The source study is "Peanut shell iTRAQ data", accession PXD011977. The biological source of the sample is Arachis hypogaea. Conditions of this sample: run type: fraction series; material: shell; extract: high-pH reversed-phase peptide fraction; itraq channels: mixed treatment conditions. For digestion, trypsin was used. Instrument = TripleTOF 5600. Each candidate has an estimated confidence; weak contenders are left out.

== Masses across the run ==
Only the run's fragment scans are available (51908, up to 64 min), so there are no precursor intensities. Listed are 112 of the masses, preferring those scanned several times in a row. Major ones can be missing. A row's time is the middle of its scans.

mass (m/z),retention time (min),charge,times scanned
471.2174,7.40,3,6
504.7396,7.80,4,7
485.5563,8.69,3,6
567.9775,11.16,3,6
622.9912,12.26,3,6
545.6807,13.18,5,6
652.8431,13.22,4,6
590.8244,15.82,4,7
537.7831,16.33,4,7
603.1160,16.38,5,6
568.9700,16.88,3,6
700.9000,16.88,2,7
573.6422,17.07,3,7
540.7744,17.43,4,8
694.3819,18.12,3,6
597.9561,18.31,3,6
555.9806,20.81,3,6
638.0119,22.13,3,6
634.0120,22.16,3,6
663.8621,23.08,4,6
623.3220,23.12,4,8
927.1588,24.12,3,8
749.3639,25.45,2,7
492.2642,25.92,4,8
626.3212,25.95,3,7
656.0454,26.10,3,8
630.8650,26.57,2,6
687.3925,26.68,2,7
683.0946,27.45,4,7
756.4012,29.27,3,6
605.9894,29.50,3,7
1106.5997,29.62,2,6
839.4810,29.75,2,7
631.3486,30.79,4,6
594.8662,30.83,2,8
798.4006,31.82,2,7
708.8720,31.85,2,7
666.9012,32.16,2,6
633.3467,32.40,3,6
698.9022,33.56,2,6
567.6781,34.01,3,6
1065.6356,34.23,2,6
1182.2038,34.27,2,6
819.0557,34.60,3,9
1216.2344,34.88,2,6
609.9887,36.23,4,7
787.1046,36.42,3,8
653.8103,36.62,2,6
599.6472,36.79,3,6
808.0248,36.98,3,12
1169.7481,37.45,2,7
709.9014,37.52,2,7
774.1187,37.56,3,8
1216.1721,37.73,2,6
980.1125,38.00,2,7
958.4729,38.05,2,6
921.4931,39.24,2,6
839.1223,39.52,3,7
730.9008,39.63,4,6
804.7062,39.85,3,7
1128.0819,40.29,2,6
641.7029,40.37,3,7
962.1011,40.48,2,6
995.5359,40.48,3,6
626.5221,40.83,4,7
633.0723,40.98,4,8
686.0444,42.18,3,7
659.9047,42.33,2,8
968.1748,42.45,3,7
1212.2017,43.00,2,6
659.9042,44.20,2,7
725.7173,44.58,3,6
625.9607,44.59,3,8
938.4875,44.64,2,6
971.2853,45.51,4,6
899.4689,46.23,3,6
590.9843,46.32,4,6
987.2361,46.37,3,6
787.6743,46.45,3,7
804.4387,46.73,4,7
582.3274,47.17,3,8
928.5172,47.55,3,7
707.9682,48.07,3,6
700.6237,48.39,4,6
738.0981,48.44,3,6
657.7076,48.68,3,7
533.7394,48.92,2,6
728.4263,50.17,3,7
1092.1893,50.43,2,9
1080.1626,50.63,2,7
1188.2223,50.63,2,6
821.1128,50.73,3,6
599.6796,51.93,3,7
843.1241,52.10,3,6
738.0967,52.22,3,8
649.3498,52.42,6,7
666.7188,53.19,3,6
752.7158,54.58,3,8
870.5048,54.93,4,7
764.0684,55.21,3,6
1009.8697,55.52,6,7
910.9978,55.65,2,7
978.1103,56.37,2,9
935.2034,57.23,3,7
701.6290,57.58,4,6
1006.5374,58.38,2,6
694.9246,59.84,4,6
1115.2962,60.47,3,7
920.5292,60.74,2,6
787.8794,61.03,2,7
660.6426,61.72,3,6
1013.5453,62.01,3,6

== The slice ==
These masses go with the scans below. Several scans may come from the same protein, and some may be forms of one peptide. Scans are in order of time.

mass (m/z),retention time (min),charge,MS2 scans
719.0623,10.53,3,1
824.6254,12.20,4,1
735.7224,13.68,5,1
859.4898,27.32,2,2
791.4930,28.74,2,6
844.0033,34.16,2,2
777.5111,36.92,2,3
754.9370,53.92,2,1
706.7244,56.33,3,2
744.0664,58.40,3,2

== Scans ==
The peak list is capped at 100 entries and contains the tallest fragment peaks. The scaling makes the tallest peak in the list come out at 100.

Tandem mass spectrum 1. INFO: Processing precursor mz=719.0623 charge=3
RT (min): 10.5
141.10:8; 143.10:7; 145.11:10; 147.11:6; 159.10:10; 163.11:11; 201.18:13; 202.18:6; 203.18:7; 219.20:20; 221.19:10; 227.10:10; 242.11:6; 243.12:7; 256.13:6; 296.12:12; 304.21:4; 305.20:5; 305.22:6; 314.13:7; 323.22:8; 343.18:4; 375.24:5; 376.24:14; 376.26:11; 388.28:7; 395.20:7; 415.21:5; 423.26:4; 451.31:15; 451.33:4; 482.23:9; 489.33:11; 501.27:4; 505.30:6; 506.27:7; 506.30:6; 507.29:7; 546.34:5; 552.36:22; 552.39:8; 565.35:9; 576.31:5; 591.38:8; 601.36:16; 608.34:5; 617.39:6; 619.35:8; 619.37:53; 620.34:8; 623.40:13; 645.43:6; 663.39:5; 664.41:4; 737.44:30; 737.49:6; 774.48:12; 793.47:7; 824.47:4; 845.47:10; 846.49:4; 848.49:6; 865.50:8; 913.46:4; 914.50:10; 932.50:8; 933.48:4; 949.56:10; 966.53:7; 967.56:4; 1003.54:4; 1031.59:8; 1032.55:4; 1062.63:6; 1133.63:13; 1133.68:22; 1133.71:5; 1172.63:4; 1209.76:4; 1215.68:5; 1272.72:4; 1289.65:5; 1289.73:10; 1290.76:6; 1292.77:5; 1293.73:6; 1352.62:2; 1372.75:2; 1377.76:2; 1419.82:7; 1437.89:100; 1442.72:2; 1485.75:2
Interpretation: (itraq8)-NSIPESVSATQNATK(itraq8)
Match confidence: very high
Ion assignments: y1 451.31, y2 552.36, y3 623.40, y4 737.44, y5 865.50, y6 966.53, b3 619.37, b5 845.47, b6 932.50, y5-NH3 848.49, b3-H2O 601.36, b6-H2O 914.50, a3 591.38, int. PES-H2O 296.12, int. PES 314.13

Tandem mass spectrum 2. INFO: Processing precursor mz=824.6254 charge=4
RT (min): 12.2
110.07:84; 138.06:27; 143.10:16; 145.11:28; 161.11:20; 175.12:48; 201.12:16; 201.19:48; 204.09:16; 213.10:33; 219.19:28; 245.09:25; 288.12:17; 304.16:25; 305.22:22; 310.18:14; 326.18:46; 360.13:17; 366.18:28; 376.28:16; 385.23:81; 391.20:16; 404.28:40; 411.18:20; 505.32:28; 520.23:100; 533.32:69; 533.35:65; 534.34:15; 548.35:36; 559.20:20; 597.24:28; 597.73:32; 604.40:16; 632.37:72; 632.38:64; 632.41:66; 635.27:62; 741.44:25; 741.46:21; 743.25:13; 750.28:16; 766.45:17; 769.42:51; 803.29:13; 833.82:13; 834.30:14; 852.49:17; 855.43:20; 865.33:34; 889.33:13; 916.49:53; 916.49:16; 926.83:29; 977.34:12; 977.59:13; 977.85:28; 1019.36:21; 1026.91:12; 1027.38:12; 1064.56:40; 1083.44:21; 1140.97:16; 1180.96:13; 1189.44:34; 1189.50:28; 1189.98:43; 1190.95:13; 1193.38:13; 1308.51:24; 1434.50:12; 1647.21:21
Interpretation: (itraq8)-VEVHM(ox)PDLVTGEENDDGRDDDDESER via the M+2 peak
Match confidence: moderate
Lower-ranked matches: (itraq8)-VEVHM(ox)PDLVTGEEN(deam)DDGRDDDDESER via the M+1 peak (very low)
Ion assignments for the first candidate: y1 175.12, y2 304.16, y3 391.20, y4 520.23, y5 635.27, y6 750.28, y7 865.33, y10^2 597.24, y11 1308.51, y14^2 833.82, y16^2 926.83, y18^2 1026.91, y19^2 1083.44, y20^2 1140.97, b1 404.28, b2 533.32, b3 632.38, b4^2 385.23, b5 916.49, y15-H2O^2 889.33, y21-NH3^2 1180.96, b5-CH4SO 852.49, a3 604.40, int. EVH 366.18

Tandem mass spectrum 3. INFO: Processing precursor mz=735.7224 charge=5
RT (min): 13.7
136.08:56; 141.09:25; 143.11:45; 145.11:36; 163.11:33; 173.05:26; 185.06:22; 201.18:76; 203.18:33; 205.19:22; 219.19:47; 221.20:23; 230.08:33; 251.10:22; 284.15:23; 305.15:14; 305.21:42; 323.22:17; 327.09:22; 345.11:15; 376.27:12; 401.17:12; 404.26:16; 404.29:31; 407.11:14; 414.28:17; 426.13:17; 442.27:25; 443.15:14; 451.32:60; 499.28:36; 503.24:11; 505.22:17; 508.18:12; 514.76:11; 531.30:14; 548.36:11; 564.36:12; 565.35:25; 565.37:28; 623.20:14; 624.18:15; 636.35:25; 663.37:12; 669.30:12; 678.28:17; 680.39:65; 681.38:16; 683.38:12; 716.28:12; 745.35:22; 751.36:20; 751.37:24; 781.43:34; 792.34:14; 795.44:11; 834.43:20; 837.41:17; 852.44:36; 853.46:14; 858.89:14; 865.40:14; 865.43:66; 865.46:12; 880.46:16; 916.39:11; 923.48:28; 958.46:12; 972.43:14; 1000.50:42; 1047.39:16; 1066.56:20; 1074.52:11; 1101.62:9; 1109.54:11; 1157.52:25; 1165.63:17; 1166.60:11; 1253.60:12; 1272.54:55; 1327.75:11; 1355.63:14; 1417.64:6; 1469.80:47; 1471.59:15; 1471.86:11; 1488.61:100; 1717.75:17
Interpretation: (itraq8)-HGHDNYEDTDLDNIDYDDNDAAGN(deam)DNK(itraq8)
Match confidence: very high
Ion assignments: y1 451.32, y2 565.35, y3 680.39, y5 852.44, y6 923.48, y8 1109.54, b1 442.27, b2 499.28, b3 636.35, b4 751.37, b5 865.43, b7 1157.52, b8 1272.54, b10 1488.61, b12^2 858.89, b14^2 972.43, y3-NH3 663.37, y5-H2O 834.43, b10-NH3 1471.59, b11-H2O^2 792.34, a1 414.28, immonium Y 136.08, tag ion 305.21

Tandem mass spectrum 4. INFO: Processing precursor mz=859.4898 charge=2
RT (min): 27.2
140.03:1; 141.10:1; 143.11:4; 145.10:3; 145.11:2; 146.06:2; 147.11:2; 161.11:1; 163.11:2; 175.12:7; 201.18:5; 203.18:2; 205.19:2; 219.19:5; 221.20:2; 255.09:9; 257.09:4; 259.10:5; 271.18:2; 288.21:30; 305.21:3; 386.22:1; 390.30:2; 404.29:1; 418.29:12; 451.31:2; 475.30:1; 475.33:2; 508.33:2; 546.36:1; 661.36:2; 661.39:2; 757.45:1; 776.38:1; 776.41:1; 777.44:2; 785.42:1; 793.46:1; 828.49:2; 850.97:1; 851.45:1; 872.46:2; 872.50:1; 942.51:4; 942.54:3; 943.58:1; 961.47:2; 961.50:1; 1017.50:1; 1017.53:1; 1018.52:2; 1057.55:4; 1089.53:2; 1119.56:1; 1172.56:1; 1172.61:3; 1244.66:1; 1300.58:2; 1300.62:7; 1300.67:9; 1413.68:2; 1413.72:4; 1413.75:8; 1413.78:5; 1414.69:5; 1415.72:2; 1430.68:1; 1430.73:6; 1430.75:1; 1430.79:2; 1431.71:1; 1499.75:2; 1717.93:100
Interpretation: (itraq8)-LGADDNAQLLDIR
Match confidence: very high
Ion assignments: y1 175.12, y2 288.21, y6 757.45, y7 828.49, y8 942.54, y10 1172.61, y12 1300.67, b1 418.29, b3 546.36, b4 661.39, b5 776.41, b7 961.50, b11 1430.75, y2-NH3 271.18, b11-NH3 1413.72, a1 390.30, precursor-NH3^2 850.97

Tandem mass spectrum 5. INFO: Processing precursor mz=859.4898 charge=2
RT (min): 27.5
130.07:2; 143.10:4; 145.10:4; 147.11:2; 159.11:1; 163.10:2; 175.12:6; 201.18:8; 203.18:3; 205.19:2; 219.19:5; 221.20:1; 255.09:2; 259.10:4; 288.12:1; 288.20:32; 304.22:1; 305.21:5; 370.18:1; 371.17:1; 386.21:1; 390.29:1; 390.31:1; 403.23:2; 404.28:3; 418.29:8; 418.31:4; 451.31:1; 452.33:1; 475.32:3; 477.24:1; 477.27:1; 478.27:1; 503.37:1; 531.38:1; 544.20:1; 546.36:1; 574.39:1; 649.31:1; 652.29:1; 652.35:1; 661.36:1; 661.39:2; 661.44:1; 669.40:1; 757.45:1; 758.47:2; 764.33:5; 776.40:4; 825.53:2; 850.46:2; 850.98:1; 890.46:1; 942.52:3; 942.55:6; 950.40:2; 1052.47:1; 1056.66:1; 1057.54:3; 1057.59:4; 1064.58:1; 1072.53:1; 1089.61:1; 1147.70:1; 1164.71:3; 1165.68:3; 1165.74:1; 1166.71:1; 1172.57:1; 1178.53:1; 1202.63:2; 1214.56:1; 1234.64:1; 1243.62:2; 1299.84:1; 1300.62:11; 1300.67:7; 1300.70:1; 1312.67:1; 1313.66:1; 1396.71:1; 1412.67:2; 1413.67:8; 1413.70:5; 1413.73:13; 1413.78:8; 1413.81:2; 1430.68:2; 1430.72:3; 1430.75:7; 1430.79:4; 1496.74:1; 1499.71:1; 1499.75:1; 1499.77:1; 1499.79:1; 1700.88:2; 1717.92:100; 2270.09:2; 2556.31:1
The same precursor as scan 4 and at about the same time. Shared peaks include that scan's b4, b5, b11, y1, y2, y6, y8 and y12.
Interpretation: (itraq8)-LGADDNAQLLDIR
Match confidence: very high
Ion assignments: y1 175.12, y2 288.20, y3 403.23, y6 757.45, y8 942.55, y9 1057.54, y10 1172.57, y11 1243.62, y12 1300.67, b1 418.29, b2 475.32, b3 546.36, b4 661.39, b5 776.40, b6 890.46, b9 1202.63, b11 1430.75, y3-NH3 386.21, b8-NH3 1072.53, b11-NH3 1413.73, a1 390.29, precursor-H2O^2 850.46, tag ion 305.21

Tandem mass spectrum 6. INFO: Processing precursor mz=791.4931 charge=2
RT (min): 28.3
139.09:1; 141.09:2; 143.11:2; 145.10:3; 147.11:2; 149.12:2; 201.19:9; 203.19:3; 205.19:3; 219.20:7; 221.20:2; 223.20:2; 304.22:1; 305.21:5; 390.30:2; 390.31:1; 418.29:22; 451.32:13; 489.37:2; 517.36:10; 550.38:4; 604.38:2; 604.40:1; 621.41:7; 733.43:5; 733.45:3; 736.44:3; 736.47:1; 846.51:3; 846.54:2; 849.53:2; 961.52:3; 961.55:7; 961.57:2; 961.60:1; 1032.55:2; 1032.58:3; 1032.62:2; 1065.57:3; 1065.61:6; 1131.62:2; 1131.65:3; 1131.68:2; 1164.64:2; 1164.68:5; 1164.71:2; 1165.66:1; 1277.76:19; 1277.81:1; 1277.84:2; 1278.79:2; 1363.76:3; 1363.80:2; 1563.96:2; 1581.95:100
Interpretation: (itraq8)-LVSEIDAVK(itraq8)
Match confidence: very high
Ion assignments: y1 451.32, y2 550.38, y3 621.41, y4 736.44, y5 849.53, y7 1065.61, y8 1164.68, b1 418.29, b2 517.36, b3 604.40, b4 733.43, b5 846.51, b6 961.55, b7 1032.58, b8 1131.65, a1 390.30, a2 489.37, precursor 1581.95, tag ion 305.21

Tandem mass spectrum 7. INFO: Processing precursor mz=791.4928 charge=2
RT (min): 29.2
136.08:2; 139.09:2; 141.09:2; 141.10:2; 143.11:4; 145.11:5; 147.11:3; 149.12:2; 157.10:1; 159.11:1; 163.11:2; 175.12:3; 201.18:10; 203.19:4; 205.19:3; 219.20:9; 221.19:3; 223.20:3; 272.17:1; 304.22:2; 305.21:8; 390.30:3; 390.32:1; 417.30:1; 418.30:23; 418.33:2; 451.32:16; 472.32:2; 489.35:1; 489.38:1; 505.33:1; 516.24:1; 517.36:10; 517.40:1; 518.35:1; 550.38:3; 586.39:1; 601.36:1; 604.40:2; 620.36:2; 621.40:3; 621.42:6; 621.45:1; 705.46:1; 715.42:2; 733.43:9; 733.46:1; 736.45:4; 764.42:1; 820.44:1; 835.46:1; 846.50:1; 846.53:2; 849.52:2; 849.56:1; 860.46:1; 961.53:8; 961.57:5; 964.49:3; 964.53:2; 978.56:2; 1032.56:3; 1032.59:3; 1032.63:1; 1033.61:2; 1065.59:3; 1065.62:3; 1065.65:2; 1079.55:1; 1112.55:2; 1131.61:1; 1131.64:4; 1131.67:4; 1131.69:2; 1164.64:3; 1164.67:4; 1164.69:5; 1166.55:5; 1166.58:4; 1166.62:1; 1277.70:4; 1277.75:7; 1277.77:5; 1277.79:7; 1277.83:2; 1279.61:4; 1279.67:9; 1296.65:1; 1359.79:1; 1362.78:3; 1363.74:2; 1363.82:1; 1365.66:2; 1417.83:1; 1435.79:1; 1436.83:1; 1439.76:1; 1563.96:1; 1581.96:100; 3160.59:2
Same precursor as scan 6. The peaks in common include that scan's b7, b8, y1, y3, y4, y5, y7 and y8.
Interpretation: (itraq8)-LVSEIDAVK(itraq8)
Match confidence: very high
Ion assignments: y1 451.32, y3 621.42, y4 736.45, y5 849.52, y6 978.56, y7 1065.62, y8 1164.67, b1 418.30, b2 517.36, b3 604.40, b4 733.43, b5 846.53, b6 961.53, b7 1032.59, b8 1131.67, b3-H2O 586.39, b4-H2O 715.42, a1 390.30, a2 489.38, precursor 1581.96, tag ion 305.21

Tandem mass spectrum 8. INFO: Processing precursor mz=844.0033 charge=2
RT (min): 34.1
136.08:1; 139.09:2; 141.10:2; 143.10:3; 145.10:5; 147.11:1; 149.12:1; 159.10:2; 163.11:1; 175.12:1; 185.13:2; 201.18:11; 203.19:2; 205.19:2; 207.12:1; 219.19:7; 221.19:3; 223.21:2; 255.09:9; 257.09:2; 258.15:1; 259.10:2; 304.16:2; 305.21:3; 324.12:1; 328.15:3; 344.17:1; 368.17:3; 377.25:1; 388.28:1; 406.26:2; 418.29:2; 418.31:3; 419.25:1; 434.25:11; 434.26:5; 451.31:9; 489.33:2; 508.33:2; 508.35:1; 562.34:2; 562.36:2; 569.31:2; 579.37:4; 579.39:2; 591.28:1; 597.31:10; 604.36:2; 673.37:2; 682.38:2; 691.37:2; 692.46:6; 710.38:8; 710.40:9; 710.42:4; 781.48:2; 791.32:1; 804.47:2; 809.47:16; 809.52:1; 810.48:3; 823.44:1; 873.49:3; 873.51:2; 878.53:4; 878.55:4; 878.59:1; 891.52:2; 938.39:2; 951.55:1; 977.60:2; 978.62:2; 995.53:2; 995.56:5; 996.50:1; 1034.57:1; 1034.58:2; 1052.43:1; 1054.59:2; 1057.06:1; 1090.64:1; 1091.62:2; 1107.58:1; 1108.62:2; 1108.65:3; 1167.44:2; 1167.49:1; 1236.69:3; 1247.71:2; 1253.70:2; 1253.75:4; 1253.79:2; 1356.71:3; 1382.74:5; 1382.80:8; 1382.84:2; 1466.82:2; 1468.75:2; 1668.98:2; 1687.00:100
Interpretation: (itraq8)-EYLVWLQK(itraq8)
Match confidence: very high
Ion assignments: y1 451.31, y2 579.37, y3 692.46, y4 878.55, y5 977.60, y7 1253.75, b1 434.25, b2 597.31, b3 710.40, b4 809.47, b5 995.56, b6 1108.65, b7 1236.69, y2-NH3 562.34, b6-H2O 1090.64, a1 406.26, a2 569.31, precursor 1687.00, immonium Y 136.08

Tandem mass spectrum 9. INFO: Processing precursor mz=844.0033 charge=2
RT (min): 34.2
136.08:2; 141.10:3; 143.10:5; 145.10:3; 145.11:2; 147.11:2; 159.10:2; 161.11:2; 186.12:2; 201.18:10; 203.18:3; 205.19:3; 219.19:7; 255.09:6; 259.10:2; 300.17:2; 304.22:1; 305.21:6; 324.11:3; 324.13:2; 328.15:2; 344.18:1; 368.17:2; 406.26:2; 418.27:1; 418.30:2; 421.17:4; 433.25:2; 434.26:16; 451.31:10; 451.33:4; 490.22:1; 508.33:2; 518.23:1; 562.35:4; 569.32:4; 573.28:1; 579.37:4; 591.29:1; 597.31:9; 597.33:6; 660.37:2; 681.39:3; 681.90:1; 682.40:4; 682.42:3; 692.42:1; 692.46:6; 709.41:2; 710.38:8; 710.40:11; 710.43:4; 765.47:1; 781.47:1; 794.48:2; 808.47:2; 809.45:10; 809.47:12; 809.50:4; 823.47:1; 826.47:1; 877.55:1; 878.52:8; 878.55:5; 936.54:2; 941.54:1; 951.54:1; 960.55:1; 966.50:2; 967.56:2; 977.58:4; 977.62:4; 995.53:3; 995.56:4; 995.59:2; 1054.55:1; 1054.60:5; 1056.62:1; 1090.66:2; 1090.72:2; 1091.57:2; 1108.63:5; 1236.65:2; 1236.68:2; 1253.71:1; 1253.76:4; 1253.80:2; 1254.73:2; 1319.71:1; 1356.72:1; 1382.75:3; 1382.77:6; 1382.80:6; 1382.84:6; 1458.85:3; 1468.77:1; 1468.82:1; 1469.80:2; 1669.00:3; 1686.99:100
Same precursor as scan 8 and at about the same time. Shared peaks include that scan's b6, b7, y1, y2, y3, y4, y5 and y7.
Interpretation: (itraq8)-EYLVWLQK(itraq8)
Match confidence: very high
Ion assignments: y1 451.31, y2 579.37, y3 692.46, y4 878.55, y5 977.62, y7 1253.76, b1 434.26, b2 597.31, b3 710.40, b4 809.47, b5 995.56, b6 1108.63, b7 1236.68, y2-NH3 562.35, a1 406.26, a2 569.32, a3 682.40, a4 781.47, immonium Y 136.08, tag ion 305.21

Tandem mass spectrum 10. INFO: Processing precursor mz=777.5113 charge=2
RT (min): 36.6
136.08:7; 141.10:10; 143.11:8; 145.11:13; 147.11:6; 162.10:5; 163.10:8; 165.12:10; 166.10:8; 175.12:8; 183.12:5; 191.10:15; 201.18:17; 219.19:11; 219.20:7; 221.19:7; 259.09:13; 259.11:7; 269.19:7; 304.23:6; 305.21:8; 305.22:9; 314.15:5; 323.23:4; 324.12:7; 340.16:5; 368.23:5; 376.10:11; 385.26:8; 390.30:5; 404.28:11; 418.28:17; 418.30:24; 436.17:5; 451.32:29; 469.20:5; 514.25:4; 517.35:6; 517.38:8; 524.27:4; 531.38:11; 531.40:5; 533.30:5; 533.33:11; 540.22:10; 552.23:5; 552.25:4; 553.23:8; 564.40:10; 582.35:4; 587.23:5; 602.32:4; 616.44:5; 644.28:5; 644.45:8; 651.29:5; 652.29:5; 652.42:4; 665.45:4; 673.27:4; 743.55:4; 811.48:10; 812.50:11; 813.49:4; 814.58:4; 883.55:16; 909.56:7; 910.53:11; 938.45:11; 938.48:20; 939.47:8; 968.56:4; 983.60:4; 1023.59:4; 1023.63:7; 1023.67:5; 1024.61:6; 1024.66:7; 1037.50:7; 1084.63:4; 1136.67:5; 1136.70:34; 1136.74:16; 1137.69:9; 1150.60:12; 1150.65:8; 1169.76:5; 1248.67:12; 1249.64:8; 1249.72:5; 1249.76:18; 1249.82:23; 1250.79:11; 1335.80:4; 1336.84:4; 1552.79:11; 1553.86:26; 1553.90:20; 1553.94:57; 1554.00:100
Interpretation: (itraq8)-IIIVANQLPIR
Match confidence: very high
Ion assignments: y1 175.12, y3 385.26, y7 811.48, y8 910.53, y9 1023.63, y10 1136.70, b1 418.30, b2 531.38, b4 743.55, b5 814.58, b8 1169.76, y3-NH3 368.23, b9-NH3 1249.76, a1 390.30, precursor 1554.00

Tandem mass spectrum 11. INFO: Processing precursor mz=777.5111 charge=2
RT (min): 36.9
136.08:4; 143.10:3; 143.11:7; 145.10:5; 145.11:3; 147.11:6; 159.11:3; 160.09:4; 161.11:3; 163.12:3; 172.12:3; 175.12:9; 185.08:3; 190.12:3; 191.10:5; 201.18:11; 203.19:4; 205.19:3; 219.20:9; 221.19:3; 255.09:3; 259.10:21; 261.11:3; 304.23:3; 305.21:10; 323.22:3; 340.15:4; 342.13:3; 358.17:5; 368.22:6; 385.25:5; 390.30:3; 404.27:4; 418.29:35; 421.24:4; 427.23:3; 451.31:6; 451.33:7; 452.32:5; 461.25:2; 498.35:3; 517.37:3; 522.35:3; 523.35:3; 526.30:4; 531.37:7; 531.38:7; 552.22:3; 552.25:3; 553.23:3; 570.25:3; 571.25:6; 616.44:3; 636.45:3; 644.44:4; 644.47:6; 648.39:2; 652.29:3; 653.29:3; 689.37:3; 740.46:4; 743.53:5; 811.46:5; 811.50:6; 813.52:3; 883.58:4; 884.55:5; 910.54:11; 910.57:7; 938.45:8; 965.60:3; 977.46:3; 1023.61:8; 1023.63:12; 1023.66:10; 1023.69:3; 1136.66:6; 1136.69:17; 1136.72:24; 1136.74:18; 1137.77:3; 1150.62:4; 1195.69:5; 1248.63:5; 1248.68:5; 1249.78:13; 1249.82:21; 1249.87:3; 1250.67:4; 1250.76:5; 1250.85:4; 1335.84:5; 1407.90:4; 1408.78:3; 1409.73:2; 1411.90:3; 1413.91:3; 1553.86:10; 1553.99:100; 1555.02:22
Same precursor as scan 10 and at about the same time. Recurring here: that scan's b1, b2, b4, y1, y3, y8, y9 and y10.
Interpretation: (itraq8)-IIIVANQLPIR
Match confidence: very high
Ion assignments: y1 175.12, y3 385.25, y4 498.35, y6 740.46, y8 910.54, y9 1023.63, y10 1136.72, b1 418.29, b2 531.38, b3 644.47, b4 743.53, y3-NH3 368.22, b9-NH3 1249.78, a1 390.30, int. ANQL 427.23

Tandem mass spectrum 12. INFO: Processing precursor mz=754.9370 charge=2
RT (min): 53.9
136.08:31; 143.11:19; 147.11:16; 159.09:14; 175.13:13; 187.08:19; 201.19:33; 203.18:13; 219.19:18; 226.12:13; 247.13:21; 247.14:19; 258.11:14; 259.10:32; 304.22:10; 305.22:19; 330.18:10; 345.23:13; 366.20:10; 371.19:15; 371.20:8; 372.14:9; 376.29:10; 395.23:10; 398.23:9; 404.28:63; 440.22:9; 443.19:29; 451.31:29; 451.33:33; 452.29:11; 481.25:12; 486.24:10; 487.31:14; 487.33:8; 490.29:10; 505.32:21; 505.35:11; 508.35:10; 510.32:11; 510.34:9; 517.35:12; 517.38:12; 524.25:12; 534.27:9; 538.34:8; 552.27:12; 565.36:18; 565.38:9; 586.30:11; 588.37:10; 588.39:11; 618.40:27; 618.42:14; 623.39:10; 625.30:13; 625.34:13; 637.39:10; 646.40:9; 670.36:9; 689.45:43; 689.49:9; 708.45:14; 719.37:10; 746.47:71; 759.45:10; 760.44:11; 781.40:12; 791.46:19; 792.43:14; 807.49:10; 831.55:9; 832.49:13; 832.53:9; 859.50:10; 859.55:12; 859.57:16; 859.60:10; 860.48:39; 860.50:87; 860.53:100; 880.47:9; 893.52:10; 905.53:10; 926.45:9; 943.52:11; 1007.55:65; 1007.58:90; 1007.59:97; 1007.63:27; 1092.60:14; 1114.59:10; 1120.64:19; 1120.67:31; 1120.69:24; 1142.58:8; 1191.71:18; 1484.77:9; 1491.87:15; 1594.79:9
Interpretation: (itraq8)-VTLAGNFLAADI
Match confidence: very high
Ion assignments: y2 247.13, b1 404.28, b2 505.32, b3 618.40, b4 689.45, b5 746.47, b6 860.53, b7 1007.59, b8 1120.67, b9 1191.71, y4-H2O 371.19, b2-H2O 487.31, a1 376.29, a6 832.53, int. AAD 258.11, tag ion 305.22

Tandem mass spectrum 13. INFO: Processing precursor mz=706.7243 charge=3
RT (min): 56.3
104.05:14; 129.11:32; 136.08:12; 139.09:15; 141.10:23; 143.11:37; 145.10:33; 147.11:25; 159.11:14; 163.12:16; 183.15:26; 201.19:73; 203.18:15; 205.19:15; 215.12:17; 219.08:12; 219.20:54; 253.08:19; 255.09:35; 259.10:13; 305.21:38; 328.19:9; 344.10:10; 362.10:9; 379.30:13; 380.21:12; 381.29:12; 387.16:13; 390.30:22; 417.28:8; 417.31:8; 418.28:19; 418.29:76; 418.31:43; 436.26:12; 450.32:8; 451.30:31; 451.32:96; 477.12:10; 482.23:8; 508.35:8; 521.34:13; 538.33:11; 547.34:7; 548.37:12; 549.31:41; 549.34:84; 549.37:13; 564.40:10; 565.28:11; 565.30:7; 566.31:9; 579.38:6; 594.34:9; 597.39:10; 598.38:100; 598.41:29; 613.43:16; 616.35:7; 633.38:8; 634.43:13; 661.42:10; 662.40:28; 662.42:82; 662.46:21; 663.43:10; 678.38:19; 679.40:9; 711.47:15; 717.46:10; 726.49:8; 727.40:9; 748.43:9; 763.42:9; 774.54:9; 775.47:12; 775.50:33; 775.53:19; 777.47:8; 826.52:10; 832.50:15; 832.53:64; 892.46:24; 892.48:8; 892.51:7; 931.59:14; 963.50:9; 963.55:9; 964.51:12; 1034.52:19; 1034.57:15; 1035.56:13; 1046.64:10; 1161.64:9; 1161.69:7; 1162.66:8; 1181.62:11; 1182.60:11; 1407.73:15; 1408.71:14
Interpretation: (itraq8)-IMLLGVDDMDIFK(itraq8)
Match confidence: very high
Ion assignments: y1 451.32, y2 598.38, y3 711.47, b1 418.29, b2 549.34, b3 662.42, b4 775.50, b5 832.53, b6 931.59, b7 1046.64, b8 1161.64, b10 1407.73, a1 390.30, a2 521.34, a3 634.43, int. DDM 362.10, immonium M 104.05, tag ion 305.21

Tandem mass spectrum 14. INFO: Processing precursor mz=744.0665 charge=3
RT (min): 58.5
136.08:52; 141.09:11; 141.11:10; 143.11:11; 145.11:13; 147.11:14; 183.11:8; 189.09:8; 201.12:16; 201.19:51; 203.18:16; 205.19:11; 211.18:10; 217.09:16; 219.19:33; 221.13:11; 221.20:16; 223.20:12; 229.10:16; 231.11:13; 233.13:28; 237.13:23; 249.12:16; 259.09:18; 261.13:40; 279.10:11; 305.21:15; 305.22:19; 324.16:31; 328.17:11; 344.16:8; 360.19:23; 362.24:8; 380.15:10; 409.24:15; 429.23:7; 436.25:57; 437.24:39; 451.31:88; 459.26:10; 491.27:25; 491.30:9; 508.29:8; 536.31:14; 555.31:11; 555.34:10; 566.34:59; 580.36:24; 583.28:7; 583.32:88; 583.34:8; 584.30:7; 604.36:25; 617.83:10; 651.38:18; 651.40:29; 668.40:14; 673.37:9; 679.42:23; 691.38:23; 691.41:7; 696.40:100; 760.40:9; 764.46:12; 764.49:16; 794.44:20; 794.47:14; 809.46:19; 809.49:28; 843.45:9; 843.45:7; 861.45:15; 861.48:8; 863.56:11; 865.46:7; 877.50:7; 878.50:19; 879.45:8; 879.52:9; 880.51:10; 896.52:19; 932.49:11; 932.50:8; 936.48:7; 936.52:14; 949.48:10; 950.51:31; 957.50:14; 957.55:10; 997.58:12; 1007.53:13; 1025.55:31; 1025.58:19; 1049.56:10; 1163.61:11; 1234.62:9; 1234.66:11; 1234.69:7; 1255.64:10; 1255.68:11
Interpretation: (itraq8)-MFLLSEFTYDLDK(itraq8)
Match confidence: very high
Ion assignments: y1 451.31, y2 566.34, y3 679.42, y4 794.47, y5 957.50, b1 436.25, b2 583.32, b3 696.40, b4 809.49, b5 896.52, b6 1025.55, b5-H2O 878.50, b6-H2O 1007.53, b8-H2O 1255.68, a3 668.40, int. TYD 380.15, immonium Y 136.08

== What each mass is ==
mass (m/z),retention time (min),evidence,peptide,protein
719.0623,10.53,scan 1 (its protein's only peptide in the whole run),(itraq8)-NSIPESVSATQNATK(itraq8),ACB domain-containing protein (A0A445CNH9) (rests on one peptide)
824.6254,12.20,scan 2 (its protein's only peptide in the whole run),(itraq8)-VEVHM(ox)PDLVTGEENDDGRDDDDESER via the M+2 peak (uncertain),Mitochondrial glycoprotein (A0A444YD64) (rests on one peptide)
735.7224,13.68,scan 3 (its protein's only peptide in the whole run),(itraq8)-HGHDNYEDTDLDNIDYDDNDAAGN(deam)DNK(itraq8),RNA helicase (A0A445CMR5) (rests on one peptide)
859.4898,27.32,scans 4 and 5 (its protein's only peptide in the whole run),(itraq8)-LGADDNAQLLDIR,Rhodanese domain-containing protein (A0A445CPC8) (rests on one peptide)
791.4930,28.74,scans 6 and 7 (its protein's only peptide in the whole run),(itraq8)-LVSEIDAVK(itraq8),Stress-response A/B barrel domain-containing protein (A0A444Y7G3) (rests on one peptide)
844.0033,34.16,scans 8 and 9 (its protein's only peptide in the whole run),(itraq8)-EYLVWLQK(itraq8),Mitochondrial glycoprotein (A0A444YD64) (rests on one peptide)
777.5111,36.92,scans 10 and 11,(itraq8)-IIIVANQLPIR,"alpha,alpha-trehalose-phosphate synthase (UDP-forming) (A0A445DNG9)"
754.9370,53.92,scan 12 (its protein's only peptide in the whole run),(itraq8)-VTLAGNFLAADI,Anamorsin homolog (A0A445E3L1) (rests on one peptide)
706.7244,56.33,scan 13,(itraq8)-IMLLGVDDMDIFK(itraq8),"alpha,alpha-trehalose-phosphate synthase (UDP-forming) (A0A445DNG9)"
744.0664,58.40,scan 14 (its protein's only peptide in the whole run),(itraq8)-MFLLSEFTYDLDK(itraq8),SUN domain-containing protein (A0A445AZH4) (rests on one peptide)

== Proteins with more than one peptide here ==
- Scans 2, 8 and 9: 2 peptides of Mitochondrial glycoprotein (Ahy_B07g087860, A0A444YD64). These scans cover residues 171-196 and 290-297 of its 304 residues.
- Scans 10, 11 and 13: 2 peptides of alpha,alpha-trehalose-phosphate synthase (UDP-forming) (Ahy_A03g010784, A0A445DNG9). These scans cover residues 63-73 and 341-353 of its 854 residues.